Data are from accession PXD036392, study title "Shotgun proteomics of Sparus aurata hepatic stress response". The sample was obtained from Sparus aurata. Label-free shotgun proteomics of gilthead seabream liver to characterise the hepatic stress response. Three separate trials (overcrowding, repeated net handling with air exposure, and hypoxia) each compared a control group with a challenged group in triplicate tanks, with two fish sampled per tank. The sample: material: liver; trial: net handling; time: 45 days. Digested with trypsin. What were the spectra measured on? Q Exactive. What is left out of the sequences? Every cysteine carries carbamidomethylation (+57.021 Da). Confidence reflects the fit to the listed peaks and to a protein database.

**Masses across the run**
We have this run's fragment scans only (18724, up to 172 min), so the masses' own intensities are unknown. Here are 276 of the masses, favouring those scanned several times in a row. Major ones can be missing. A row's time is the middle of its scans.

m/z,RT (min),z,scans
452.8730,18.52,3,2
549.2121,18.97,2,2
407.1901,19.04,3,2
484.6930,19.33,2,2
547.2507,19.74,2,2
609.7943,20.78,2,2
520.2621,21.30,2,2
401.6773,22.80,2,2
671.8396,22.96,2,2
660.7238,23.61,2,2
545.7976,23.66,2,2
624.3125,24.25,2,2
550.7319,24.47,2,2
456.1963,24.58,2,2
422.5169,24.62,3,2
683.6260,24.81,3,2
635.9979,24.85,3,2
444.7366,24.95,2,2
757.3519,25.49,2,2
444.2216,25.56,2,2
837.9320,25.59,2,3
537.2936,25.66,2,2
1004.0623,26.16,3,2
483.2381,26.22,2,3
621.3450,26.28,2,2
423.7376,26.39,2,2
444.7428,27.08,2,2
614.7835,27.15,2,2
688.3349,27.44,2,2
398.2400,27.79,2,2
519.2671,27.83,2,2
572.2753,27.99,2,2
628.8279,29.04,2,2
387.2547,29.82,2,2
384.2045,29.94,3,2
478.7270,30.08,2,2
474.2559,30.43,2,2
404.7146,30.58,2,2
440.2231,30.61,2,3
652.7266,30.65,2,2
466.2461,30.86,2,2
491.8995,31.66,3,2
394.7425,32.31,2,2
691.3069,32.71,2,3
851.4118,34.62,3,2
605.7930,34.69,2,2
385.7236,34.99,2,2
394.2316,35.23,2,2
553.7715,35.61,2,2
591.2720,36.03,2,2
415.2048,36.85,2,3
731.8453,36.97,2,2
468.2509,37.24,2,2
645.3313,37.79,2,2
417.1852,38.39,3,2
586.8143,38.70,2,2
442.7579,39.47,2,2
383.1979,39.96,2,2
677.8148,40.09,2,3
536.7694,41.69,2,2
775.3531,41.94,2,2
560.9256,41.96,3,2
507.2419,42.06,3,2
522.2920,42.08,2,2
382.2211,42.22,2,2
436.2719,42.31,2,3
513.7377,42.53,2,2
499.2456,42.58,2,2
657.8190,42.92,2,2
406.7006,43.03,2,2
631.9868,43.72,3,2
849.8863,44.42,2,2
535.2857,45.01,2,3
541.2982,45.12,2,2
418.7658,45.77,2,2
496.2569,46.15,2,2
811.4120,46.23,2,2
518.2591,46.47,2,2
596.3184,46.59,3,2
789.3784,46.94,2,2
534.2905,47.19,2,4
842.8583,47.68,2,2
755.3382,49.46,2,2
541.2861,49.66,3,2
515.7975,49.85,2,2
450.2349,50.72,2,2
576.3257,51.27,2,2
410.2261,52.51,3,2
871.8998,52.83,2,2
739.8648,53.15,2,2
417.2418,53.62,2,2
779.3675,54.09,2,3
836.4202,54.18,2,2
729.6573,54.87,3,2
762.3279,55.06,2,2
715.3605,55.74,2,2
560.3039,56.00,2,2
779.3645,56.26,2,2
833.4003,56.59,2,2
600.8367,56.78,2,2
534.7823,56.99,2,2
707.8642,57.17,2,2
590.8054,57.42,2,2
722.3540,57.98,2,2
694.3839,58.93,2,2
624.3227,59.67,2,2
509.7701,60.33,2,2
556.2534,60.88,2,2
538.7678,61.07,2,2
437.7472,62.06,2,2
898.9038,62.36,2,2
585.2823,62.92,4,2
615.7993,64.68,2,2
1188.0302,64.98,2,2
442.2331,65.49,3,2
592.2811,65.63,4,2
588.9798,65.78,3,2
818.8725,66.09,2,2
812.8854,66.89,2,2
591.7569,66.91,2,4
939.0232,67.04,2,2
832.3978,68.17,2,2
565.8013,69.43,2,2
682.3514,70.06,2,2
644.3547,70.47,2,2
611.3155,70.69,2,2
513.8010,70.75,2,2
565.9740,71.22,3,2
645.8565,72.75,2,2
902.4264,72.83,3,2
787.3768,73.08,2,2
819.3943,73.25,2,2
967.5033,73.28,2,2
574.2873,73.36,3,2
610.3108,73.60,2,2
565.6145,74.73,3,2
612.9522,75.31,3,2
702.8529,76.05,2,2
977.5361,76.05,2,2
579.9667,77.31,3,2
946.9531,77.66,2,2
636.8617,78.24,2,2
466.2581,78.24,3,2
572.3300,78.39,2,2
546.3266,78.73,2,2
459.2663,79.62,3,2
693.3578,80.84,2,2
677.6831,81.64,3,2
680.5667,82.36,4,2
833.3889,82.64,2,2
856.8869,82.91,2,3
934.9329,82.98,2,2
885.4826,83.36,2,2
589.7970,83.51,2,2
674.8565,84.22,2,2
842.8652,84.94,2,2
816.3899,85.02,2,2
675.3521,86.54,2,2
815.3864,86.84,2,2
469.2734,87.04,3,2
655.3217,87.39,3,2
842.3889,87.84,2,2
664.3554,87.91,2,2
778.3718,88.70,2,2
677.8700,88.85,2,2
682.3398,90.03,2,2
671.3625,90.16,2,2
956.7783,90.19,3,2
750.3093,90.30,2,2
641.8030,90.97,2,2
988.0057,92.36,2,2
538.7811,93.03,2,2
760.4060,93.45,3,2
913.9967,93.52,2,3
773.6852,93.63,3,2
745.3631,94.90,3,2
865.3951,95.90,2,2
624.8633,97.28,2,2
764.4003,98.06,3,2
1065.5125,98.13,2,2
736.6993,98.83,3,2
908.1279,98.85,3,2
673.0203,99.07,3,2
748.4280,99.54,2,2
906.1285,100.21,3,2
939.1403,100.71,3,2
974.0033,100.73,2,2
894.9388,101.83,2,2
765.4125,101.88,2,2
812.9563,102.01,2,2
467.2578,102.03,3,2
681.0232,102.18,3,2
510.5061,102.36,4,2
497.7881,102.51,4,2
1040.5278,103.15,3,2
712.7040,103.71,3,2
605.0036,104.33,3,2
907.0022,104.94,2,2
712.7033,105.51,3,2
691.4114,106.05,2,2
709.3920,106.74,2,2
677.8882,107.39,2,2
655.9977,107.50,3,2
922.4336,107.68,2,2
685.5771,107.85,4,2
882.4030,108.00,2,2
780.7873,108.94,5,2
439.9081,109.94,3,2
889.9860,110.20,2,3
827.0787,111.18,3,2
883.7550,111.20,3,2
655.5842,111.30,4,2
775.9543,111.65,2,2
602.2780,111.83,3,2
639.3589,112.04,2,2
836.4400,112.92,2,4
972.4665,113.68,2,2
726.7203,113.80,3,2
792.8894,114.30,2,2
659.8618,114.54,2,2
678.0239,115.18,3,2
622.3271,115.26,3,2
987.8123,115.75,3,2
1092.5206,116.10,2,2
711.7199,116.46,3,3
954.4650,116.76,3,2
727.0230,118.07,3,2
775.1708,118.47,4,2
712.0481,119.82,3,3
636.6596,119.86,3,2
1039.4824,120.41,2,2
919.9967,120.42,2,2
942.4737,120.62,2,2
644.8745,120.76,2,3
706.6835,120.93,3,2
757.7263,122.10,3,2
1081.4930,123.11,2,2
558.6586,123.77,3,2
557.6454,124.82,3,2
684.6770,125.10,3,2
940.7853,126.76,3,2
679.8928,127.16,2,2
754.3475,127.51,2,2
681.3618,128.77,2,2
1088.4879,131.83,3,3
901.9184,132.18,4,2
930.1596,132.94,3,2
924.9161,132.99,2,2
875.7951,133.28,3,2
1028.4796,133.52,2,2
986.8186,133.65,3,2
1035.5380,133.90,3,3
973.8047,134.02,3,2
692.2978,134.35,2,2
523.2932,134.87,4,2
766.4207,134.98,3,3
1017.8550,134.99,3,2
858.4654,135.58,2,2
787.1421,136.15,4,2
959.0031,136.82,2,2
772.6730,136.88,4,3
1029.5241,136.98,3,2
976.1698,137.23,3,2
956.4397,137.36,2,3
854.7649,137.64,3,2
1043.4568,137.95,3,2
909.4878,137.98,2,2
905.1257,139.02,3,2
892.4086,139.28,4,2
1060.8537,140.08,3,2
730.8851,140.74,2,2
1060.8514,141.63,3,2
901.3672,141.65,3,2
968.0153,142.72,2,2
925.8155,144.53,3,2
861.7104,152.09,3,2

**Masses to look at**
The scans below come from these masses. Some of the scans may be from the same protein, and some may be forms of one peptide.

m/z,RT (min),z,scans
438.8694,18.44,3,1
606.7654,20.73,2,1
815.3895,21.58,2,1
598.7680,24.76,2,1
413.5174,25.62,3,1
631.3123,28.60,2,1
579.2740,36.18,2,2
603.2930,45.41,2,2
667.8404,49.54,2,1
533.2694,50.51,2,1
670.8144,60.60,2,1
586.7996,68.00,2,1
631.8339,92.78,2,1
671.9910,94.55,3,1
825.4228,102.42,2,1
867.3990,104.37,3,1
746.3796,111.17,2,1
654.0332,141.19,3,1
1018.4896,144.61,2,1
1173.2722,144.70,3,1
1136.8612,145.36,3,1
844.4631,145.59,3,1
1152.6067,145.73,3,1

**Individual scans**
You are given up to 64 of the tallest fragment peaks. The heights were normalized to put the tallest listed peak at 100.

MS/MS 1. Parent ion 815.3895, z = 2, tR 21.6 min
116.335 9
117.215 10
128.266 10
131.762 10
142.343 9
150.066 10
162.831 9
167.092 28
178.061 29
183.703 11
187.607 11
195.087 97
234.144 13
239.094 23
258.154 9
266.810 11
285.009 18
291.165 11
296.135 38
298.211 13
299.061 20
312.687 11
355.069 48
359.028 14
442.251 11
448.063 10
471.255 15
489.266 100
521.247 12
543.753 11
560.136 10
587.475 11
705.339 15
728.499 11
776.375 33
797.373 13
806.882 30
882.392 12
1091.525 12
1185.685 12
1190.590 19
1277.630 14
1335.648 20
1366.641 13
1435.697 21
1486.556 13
Fragment assignments: 234.144 (y2 +SK); 291.165 (y3 +G); 489.266 (y5 +PT); 705.339 (y7 +TD); 776.375 (y8 +A); 1091.525 (y11 +DTV); 1190.590 (y12 +V); 1277.630 (y13 +S); 1435.697 (y15 +TG); 195.087 (b2 +GH); 296.135 (b3 +T); 471.255 (y5-H2O); 521.247 (b6-H2O); 167.092 (a2); 806.882 (precursor-NH3++)
Hits:
* GHTGSVDTVATDPTGSK (confidence 0.99)
From: Ribosome biogenesis protein WDR12 (WDR12, A0A671Z2I9)

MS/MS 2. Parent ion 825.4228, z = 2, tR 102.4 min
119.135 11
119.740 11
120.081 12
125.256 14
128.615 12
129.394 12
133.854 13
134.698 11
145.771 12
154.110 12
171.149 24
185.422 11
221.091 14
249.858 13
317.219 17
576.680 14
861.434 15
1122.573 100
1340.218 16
Fragment assignments: no ion series assigned
Hits: unknown

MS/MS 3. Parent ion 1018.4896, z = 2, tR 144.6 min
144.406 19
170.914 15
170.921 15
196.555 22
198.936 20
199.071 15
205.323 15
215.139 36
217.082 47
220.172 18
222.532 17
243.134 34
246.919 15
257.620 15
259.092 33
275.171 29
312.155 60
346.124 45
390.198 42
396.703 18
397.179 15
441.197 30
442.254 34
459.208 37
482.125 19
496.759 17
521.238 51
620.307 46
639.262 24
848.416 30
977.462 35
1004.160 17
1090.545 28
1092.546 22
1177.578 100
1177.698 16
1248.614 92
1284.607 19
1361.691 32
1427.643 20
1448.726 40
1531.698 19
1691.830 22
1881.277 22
Fragment assignments: 275.171 (y3 +GAK); 390.198 (y4 +D); 521.238 (y5 +M); 620.307 (y6 +V); 848.416 (y8 +EV); 977.462 (y9 +E); 1090.545 (y10 +L); 1177.578 (y11 +S); 1248.614 (y12 +A); 1361.691 (y13 +L); 1448.726 (y14 +S); 243.134 (b2 +EL); 459.208 (b4 +SE); 312.155 (b3-H2O); 441.197 (b4-H2O); 215.139 (a2); 199.071 (int SE-H2O); 217.082 (int SE); 259.092 (int EE); 346.124 (int SEE)
Hits:
* ELSEESLASLEEVVMDGAK (confidence 0.99)
From: Nucleolar protein 56 (NOP56, A0A671U415)

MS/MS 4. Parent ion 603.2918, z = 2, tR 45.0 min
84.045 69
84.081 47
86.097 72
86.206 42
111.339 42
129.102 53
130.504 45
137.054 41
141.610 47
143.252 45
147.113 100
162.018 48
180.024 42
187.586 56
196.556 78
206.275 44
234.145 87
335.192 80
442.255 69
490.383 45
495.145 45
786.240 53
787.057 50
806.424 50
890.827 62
Fragment assignments: no ion series assigned
Hits: not identified

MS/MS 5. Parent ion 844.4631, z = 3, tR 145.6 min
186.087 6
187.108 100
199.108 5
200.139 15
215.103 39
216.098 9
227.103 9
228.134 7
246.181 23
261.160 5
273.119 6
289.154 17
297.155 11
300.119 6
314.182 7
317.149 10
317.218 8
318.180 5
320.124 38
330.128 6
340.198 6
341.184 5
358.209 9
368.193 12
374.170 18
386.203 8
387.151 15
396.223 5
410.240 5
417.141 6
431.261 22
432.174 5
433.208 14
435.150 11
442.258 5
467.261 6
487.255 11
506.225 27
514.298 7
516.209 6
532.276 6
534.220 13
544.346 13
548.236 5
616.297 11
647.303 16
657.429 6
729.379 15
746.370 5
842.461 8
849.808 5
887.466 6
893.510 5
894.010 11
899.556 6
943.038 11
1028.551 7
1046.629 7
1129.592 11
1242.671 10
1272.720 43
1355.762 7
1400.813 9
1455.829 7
Fragment assignments: 246.181 (y2 +KV); 317.218 (y3 +A); 431.261 (y4 +N); 544.346 (y5 +I); 657.429 (y6 +I); 899.556 (y8 +IE); 1046.629 (y9 +F); 1272.720 (y11 +PE); 1400.813 (y12 +K); 893.510 (y17++); 943.038 (y18++ +V); 215.103 (b2 +DV); 330.128 (b3 +D); 387.151 (b4 +G); 534.220 (b5 +F); 647.303 (b6 +L); 746.370 (b7 +V); 516.209 (b5-H2O); 187.108 (a2); 506.225 (a5); 186.087 (int NA); 199.108 (int PE-CO); 200.139 (int AK); 216.098 (int GAS); 227.103 (int PE); 228.134 (int IN); 261.160 (int FL); 273.119 (int GGAS); 314.182 (int NAK); 318.180 (int GFL); 320.124 (int DGF); 374.170 (int PEF); 433.208 (int DGFL); 487.255 (int PEFI); 616.297 (int PEFIE); 729.379 (int PEFIEI)
Hits:
* DVDGFLVGGASLKPEFIEIINAKV (confidence 0.99)
From: Triosephosphate isomerase (TPI1, A0A671Y7U2)

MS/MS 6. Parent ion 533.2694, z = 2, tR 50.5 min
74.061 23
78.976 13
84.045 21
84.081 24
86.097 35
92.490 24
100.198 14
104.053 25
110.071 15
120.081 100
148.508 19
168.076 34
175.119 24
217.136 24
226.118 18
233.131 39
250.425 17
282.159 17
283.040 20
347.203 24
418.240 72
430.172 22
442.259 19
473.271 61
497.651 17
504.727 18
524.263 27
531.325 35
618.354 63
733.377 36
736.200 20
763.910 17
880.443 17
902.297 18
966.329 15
Fragment assignments: 175.119 (y1 +R); 347.203 (y3 +TA); 418.240 (y4 +A); 531.325 (y5 +L); 618.354 (y6 +S); 733.377 (y7 +D); 880.443 (y8 +F); 168.076 (b2-H2O); 430.172 (b4-H2O); 524.263 (precursor-H2O++); 74.061 (imm. T); 84.045 (imm. Q-NH3); 86.097 (imm. L/I); 120.081 (imm. F)
Hits:
* QGFDSLATAR (confidence 0.99)
From: Epoxide hydrolase 1 (LOC115596303, A0A671YVR0)

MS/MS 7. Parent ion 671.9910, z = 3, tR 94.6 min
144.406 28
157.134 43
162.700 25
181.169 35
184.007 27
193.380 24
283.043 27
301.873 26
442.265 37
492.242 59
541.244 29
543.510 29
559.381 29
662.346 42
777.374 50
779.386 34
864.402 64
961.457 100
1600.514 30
Fragment assignments: 492.242 (y4); 662.346 (y6 +AV); 777.374 (y7 +D); 864.402 (y8 +S); 961.457 (y9 +P); 157.134 (a2)
Hits:
* AIPTCTVFYPSDAVSTER (confidence 0.90)
From: Transketolase (TKTL2, A0A671UQV0)

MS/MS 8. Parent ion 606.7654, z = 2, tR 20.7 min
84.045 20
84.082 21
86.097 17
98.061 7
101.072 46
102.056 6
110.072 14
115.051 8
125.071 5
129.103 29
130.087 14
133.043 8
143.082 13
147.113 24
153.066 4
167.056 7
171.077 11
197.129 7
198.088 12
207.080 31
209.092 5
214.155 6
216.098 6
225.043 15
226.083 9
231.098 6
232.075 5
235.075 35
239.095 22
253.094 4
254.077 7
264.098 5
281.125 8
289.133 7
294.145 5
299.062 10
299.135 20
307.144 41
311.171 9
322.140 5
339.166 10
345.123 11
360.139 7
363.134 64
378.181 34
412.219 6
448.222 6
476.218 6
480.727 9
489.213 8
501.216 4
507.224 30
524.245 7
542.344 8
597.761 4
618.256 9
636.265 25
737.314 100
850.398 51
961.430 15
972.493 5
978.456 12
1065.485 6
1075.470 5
Fragment assignments: 147.113 (y1 +K); 307.144 (y2 +C); 378.181 (y3 +A); 507.224 (y4 +E); 636.265 (y5 +E); 737.314 (y6 +T); 850.398 (y7 +I); 978.456 (y8 +Q); 1065.485 (y9 +S); 235.075 (b2 +M[Oxidation]S); 363.134 (b3 +Q); 476.218 (b4 +I); 129.103 (y1-H2O); 130.087 (y1-NH3); 289.133 (y2-H2O); 489.213 (y4-H2O); 618.256 (y5-H2O); 961.430 (y8-NH3); 480.727 (y8-H2O++); 524.245 (y9-H2O++); 171.077 (b2-CH4SO); 299.135 (b3-CH4SO); 345.123 (b3-H2O); 412.219 (b4-CH4SO); 207.080 (a2); 448.222 (a4); 597.761 (precursor-H2O++); 198.088 (int SQ-H2O); 216.098 (int SQ); 231.098 (int TE); 232.075 (int AC); 360.139 (int TEE); 84.045 (imm. E-H2O); 84.082 (imm. K-NH3); 86.097 (imm. L/I); 101.072 (imm. Q); 102.056 (imm. E); 133.043 (imm. C(cam))
Hits:
* M[Oxidation]SQITEEACK (confidence 0.99)
From: Zgc:162297 (zgc:162297, A0A671U2T2)

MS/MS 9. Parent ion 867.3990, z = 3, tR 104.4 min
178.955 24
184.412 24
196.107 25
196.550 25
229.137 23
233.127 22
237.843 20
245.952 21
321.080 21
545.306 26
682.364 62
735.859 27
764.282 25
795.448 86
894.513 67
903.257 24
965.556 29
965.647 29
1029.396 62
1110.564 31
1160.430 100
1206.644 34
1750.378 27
Fragment assignments: 545.306 (y4); 682.364 (y5 +H); 795.448 (y6 +I); 894.513 (y7 +V); 965.556 (y8 +A); 1029.396 (b9); 1160.430 (b10 +M)
Hits:
* [Gln->pyro-Glu]-QPSMTDRDDMPYTNAVIHEIQR (confidence 0.90)
From: Cytochrome P450 2J6-like (LOC115591998, A0A671W4Q3)

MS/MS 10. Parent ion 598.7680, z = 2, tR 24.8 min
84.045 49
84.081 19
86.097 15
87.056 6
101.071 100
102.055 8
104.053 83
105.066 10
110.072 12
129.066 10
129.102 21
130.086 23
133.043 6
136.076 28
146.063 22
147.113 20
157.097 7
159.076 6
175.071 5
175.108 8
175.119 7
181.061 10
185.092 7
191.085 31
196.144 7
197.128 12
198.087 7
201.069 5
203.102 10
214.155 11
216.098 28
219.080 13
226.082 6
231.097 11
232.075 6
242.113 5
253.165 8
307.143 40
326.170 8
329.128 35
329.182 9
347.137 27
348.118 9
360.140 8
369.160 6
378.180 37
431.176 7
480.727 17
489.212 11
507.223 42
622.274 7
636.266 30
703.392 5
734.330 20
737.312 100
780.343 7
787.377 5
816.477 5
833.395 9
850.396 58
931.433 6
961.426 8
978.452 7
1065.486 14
Relative to scan 8, the neutral mass is about 15.99 Da lighter. Shared peaks include scan 8's y2, y3, y4, y5, y6, y7, y8 and y9. Moved by the same mass: that scan's b2 to 219.080, b3 to 347.137.
Fragment assignments: 147.113 (y1 +K); 307.143 (y2 +C); 378.180 (y3 +A); 507.223 (y4 +E); 636.266 (y5 +E); 737.312 (y6 +T); 369.160 (y6++); 850.396 (y7 +I); 978.452 (y8 +Q); 1065.486 (y9 +S); 219.080 (b2 +MS); 347.137 (b3 +Q); 129.102 (y1-H2O); 130.086 (y1-NH3); 489.212 (y4-H2O); 961.426 (y8-NH3); 480.727 (y8-H2O++); 201.069 (b2-H2O); 329.128 (b3-H2O); 191.085 (a2); 198.087 (int SQ-H2O); 203.102 (int TE-CO); 216.098 (int SQ); 231.097 (int TE); 232.075 (int AC); 329.182 (int SQI); 360.140 (int TEE); 431.176 (int TEEA); 84.045 (imm. E-H2O); 84.081 (imm. K-NH3); 86.097 (imm. L/I); 101.071 (imm. Q); 102.055 (imm. E); 104.053 (imm. M); 133.043 (imm. C(cam))
Hits:
* MSQITEEACK (confidence 0.99)
From: Zgc:162297 (zgc:162297, A0A671U2T2)

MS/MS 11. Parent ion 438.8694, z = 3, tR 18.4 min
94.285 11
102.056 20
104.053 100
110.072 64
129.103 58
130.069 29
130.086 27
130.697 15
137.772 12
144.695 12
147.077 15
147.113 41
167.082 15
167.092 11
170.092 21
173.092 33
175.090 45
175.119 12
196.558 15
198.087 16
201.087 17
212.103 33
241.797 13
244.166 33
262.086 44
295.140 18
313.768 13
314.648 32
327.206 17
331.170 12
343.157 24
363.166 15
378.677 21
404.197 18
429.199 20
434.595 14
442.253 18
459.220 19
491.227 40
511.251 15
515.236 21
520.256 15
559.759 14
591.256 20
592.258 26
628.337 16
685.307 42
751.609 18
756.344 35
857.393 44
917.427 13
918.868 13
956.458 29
Fragment assignments: 147.113 (y1 +K); 244.166 (y2 +P); 404.197 (y3 +C); 491.227 (y4 +S); 314.648 (y5++ +H); 685.307 (y6 +G); 343.157 (y6++); 756.344 (y7 +A); 378.677 (y7++); 857.393 (y8 +T); 429.199 (y8++); 956.458 (y9 +V); 212.103 (b2 +PN); 129.103 (y1-H2O); 130.086 (y1-NH3); 295.140 (b3-CH4SO); 173.092 (int TA); 262.086 (int NM[Oxidation]); 104.053 (imm. M); 110.072 (imm. H)
Hits:
* PNM[Oxidation]VTAGHSCPK (confidence 0.98)
From: Fructose-bisphosphate aldolase (ALDOA, A0A671VEZ0)

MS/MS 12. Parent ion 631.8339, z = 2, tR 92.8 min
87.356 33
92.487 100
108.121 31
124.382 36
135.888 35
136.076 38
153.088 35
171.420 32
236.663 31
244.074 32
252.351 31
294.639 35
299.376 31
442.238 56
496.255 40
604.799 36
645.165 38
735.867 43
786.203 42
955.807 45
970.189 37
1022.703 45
Fragment assignments: 442.238 (b4)
Hits:
* RAVDVFDRER (confidence 0.50)
From: Phosphoseryl-tRNA kinase (PSTK, A0A671Y3N4), if the peptide is right

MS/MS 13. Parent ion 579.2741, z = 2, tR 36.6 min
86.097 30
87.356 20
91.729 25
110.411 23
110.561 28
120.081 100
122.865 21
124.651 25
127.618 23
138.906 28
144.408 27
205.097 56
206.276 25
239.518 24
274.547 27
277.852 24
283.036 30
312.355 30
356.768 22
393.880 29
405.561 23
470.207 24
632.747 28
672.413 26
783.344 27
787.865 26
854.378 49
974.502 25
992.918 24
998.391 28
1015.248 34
Fragment assignments: 470.207 (y3 +CYK); 783.344 (y6 +AQN); 854.378 (y7 +A); 205.097 (b2 +FG); 120.081 (imm. F)
Hits:
* FGVAAQNCYK (confidence 0.90)
From: Triosephosphate isomerase (TPI1, A0A671Y7U2)

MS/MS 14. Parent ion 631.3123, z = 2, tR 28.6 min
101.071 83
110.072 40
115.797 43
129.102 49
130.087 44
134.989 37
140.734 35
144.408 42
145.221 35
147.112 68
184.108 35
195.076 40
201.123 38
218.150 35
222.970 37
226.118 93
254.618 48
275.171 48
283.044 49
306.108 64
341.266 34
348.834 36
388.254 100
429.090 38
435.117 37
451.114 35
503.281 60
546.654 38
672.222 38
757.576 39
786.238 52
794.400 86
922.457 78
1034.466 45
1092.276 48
Fragment assignments: 147.112 (y1 +K); 218.150 (y2 +A); 275.171 (y3 +G); 388.254 (y4 +L); 503.281 (y5 +D); 794.400 (y7 +YQ); 922.457 (y8 +Q); 129.102 (y1-H2O); 130.087 (y1-NH3); 201.123 (y2-NH3); 195.076 (b2-NH3); 184.108 (a2); 101.071 (imm. Q)
Hits:
* NPQQYQDLGAK (confidence 0.99)
From: AFG3-like AAA ATPase 1 (afg3l1, A0A671U686)

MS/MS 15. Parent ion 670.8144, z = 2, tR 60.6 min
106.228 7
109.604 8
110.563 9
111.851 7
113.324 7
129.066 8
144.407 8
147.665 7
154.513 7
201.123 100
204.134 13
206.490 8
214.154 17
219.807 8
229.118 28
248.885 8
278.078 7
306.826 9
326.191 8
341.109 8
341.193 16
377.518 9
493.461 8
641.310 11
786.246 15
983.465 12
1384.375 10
Fragment assignments: 204.134 (y2 +GK); 341.193 (y3 +H); 641.310 (y5 +NW); 983.465 (y8 +DNL); 229.118 (b2 +DI); 201.123 (a2)
Hits:
* DIEDNLNWHGK (confidence 0.99)
From: Transketolase (TKTL2, A0A671UQV0)

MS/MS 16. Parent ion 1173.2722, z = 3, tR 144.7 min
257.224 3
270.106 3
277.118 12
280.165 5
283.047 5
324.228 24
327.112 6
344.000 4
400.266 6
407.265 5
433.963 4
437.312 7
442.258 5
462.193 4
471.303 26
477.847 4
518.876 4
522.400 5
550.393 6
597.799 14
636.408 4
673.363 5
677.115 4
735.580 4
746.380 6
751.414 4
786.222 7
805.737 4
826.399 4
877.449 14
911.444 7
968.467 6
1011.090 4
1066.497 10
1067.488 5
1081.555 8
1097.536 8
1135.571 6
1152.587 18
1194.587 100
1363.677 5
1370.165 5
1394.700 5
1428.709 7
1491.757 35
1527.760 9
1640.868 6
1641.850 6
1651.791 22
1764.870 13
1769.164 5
Fragment assignments: 400.266 (y3 +PRK); 471.303 (y4 +A); 673.363 (y6 +SD); 877.449 (y8 +GF); 1097.536 (y10 +GY); 1194.587 (y11 +P); 597.799 (y11++); 1394.700 (y13 +SI); 1491.757 (y14 +P); 746.380 (y14++); 1651.791 (y15 +C); 826.399 (y15++); 1764.870 (y16 +I); 1135.571 (y31+++); 324.228 (b3 +ILP); 437.312 (b4 +L); 550.393 (b5 +L); 522.400 (a5); 277.118 (int FE)
Hits:
* ILPLLTENQDGLAFEVICPSIPGYGFSDAPRK (confidence 0.90)
From: Epoxide hydrolase 1 (LOC115596303, A0A671YVR0)

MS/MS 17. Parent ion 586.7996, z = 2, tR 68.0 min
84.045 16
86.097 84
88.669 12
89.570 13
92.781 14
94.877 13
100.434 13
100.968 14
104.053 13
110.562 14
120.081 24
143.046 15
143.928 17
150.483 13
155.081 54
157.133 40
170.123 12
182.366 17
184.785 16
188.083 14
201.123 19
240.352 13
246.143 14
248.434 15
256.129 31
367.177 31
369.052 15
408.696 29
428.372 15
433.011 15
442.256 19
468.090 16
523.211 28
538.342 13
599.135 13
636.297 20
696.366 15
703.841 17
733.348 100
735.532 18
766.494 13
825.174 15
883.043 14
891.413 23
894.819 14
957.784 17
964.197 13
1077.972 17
Fragment assignments: 523.211 (y4); 636.297 (y5 +L); 733.348 (y6 +P); 367.177 (y6++); 891.413 (y8 +GT); 408.696 (y7-H2O++); 157.133 (a2); 256.129 (int PGT); 86.097 (imm. L/I); 104.053 (imm. M)
Hits:
* ALPGTPLGCMR (confidence 0.90)
From: Zgc:162297 (zgc:162297, A0A671U2T2)

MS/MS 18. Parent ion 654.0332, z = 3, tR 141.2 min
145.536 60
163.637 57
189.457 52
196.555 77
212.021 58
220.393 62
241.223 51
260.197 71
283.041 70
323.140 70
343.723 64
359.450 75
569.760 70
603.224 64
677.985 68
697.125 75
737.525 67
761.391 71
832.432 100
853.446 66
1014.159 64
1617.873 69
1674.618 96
Fragment assignments: 260.197 (y2 +LK); 761.391 (b6); 832.432 (b7 +A)
Hits:
* RYQEALALGSQLLQELK (confidence 0.60)
From: Proteasome 26S subunit, non-ATPase 11b (PSMD11, A0A671XNT5), if the peptide is right

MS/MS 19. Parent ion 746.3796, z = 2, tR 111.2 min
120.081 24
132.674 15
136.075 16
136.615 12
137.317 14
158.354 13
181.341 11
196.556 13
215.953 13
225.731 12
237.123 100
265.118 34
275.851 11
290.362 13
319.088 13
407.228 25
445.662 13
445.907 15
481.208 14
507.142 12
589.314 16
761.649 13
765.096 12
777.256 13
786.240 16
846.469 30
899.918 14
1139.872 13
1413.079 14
Fragment assignments: 407.228 (y3 +PYK); 846.469 (y8); 265.118 (b2 +TY); 481.208 (b4-H2O); 237.123 (a2); 120.081 (imm. F); 136.075 (imm. Y)
Hits:
* TYFSFPATVAPYK (confidence 0.90)
From: Glycine--tRNA ligase (GARS1, A0A671WF47)

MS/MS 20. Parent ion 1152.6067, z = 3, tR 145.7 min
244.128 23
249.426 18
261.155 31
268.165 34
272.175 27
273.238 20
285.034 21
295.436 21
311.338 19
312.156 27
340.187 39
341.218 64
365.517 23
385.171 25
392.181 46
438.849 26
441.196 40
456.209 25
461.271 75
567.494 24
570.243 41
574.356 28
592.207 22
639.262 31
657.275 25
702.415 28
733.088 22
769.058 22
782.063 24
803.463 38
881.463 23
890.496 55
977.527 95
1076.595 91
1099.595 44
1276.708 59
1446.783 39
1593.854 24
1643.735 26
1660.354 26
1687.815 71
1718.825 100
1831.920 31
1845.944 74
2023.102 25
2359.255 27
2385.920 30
Fragment assignments: 261.155 (y2 +NK); 461.271 (y4 +SL); 574.356 (y5 +L); 702.415 (y7 +GA); 803.463 (y8 +T); 890.496 (y9 +S); 977.527 (y10 +S); 1076.595 (y11 +V); 1276.708 (y13 +SI); 1845.944 (y18); 341.218 (b3 +NIL); 1099.595 (b11); 244.128 (y2-NH3); 1593.854 (b16-NH3); 268.165 (int PGI); 312.156 (int PVD); 441.196 (int PVDE); 570.243 (int PVDEE); 657.275 (int PVDEES)
Hits:
* NILIATGSEVTPFPGIPVDEESIVSSTGALSLNK (confidence 0.90)
From: Dihydrolipoyl dehydrogenase (DLD, A0A671UEK6)

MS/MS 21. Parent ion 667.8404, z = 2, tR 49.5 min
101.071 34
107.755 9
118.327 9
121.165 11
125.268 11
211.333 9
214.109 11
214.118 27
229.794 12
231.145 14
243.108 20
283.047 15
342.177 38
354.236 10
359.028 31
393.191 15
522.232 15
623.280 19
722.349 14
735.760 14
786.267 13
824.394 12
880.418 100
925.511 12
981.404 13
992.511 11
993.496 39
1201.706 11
Fragment assignments: 393.191 (y3 +SMR); 522.232 (y4 +E); 623.280 (y5 +T); 722.349 (y6 +V); 880.418 (y8 +GT); 993.496 (y9 +I); 214.118 (b2 +VN); 342.177 (b3 +Q); 243.108 (int NQ); 101.071 (imm. Q)
Hits:
* VNQIGTVTESMR (confidence 0.99)
From: a variant or close relative of phosphopyruvate hydratase (ENO1, A0A671TRG5)

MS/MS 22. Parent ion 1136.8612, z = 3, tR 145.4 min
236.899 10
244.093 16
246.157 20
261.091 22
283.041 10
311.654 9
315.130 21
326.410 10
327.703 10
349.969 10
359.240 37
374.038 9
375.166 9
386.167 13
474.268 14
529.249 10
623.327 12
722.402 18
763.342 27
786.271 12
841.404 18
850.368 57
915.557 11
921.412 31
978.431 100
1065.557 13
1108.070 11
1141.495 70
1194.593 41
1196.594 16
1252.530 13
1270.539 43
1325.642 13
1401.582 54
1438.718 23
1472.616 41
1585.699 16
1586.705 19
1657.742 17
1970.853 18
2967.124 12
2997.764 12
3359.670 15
Fragment assignments: 246.157 (y2 +AR); 359.240 (y3 +I); 474.268 (y4 +D); 763.342 (y6 +CE); 850.368 (y7 +S); 921.412 (y8 +A); 978.431 (y9 +G); 1141.495 (y10 +Y); 1270.539 (y11 +E); 1401.582 (y12 +M); 1472.616 (y13 +A); 1585.699 (y14 +L); 1970.853 (y18); 623.327 (b6); 722.402 (b7 +V); 1065.557 (b12); 1194.593 (b13 +E); 1325.642 (b14 +M); 1438.718 (b15 +I); 841.404 (b17++ +NE); 1252.530 (y11-H2O); 244.093 (int NE); 261.091 (int EM); 315.130 (int NEA); 386.167 (int NEAA); 1586.705 (y14 isotope)
Hits:
* MLGAHIVGTGAGEMINEAALAMEYGASCEDIAR (confidence 0.99)
From: Dihydrolipoyl dehydrogenase (DLD, A0A671UEK6)

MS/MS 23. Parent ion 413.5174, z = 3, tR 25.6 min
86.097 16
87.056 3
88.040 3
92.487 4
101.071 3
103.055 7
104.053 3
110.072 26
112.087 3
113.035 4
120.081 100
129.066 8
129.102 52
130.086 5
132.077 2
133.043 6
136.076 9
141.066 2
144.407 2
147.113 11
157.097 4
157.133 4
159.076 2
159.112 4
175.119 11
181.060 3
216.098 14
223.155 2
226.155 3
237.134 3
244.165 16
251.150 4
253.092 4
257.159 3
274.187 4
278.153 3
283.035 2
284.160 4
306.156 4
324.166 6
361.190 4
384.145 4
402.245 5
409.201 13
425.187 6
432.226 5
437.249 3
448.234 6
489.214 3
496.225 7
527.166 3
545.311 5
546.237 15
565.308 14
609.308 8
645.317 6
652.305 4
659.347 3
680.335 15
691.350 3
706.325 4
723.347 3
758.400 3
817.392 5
Fragment assignments: 175.119 (y1 +R); 274.187 (y2 +V); 402.245 (y3 +Q); 565.308 (y4 +Y); 680.335 (y5 +D); 817.392 (y6 +H); 409.201 (y6++); 489.214 (y7++ +C); 546.237 (y9++ +GG); 257.159 (y2-NH3); 253.092 (int HD); 88.040 (imm. D); 101.071 (imm. Q); 110.072 (imm. H); 112.087 (imm. R-NH3); 120.081 (imm. F); 133.043 (imm. C(cam)); 136.076 (imm. Y)
Hits:
* FGGCHDYQVR (confidence 0.99)
From: WxxW domain-containing protein (LOC115573656, A0A671WFM9)

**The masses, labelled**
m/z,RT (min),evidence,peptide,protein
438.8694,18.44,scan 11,PNM[Oxidation]VTAGHSCPK,ALDOA
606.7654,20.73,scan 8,M[Oxidation]SQITEEACK,Zgc:162297 (A0A671U2T2)
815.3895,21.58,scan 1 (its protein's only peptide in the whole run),GHTGSVDTVATDPTGSK,WDR12 (rests on one peptide)
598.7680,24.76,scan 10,MSQITEEACK,Zgc:162297 (A0A671U2T2)
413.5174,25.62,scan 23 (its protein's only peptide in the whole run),FGGCHDYQVR,WxxW domain-containing protein (A0A671WFM9) (rests on one peptide)
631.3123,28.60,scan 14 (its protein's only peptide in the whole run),NPQQYQDLGAK,afg3l1 (rests on one peptide)
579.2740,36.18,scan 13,FGVAAQNCYK,TPI1
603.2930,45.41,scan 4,unknown,-
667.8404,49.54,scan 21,VNQIGTVTESMR,a variant or close relative of ENO1
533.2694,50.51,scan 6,QGFDSLATAR,Epoxide hydrolase 1 (A0A671YVR0)
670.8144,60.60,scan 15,DIEDNLNWHGK,TKTL2
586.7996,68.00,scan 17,ALPGTPLGCMR,Zgc:162297 (A0A671U2T2)
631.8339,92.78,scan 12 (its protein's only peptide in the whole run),RAVDVFDRER (only a guess),"PSTK, if the peptide is right (rests on one peptide)"
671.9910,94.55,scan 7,AIPTCTVFYPSDAVSTER,TKTL2
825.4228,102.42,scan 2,unknown,-
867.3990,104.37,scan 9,[Gln->pyro-Glu]-QPSMTDRDDMPYTNAVIHEIQR,Cytochrome P450 2J6-like (A0A671W4Q3)
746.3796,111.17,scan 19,TYFSFPATVAPYK,GARS1
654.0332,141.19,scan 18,RYQEALALGSQLLQELK (uncertain),"PSMD11, if the peptide is right"
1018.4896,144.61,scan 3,ELSEESLASLEEVVMDGAK,NOP56
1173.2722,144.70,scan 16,ILPLLTENQDGLAFEVICPSIPGYGFSDAPRK,Epoxide hydrolase 1 (A0A671YVR0)
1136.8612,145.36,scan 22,MLGAHIVGTGAGEMINEAALAMEYGASCEDIAR,DLD
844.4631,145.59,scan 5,DVDGFLVGGASLKPEFIEIINAKV,TPI1
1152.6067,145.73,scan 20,NILIATGSEVTPFPGIPVDEESIVSSTGALSLNK,DLD

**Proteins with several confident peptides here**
- Scans 5 and 13: 2 peptides of Triosephosphate isomerase (TPI1, A0A671Y7U2). These scans cover residues 49-58 and 215-238 of its 238 residues.
- Scans 6 and 16: 2 peptides of Epoxide hydrolase 1 (LOC115596303, A0A671YVR0). These scans cover residues 312-353 of its 602 residues.
- Scans 7 and 15: 2 peptides of Transketolase (TKTL2, A0A671UQV0). These scans cover residues 253-263 and 443-460 of its 626 residues.
- Scans 8, 10 and 17: 2 peptides of Zgc:162297 (zgc:162297, A0A671U2T2). These scans cover residues 22-42 of its 268 residues.
- Scans 20 and 22: 2 peptides of Dihydrolipoyl dehydrogenase (DLD, A0A671UEK6). These scans cover residues 177-210 and 449-481 of its 508 residues.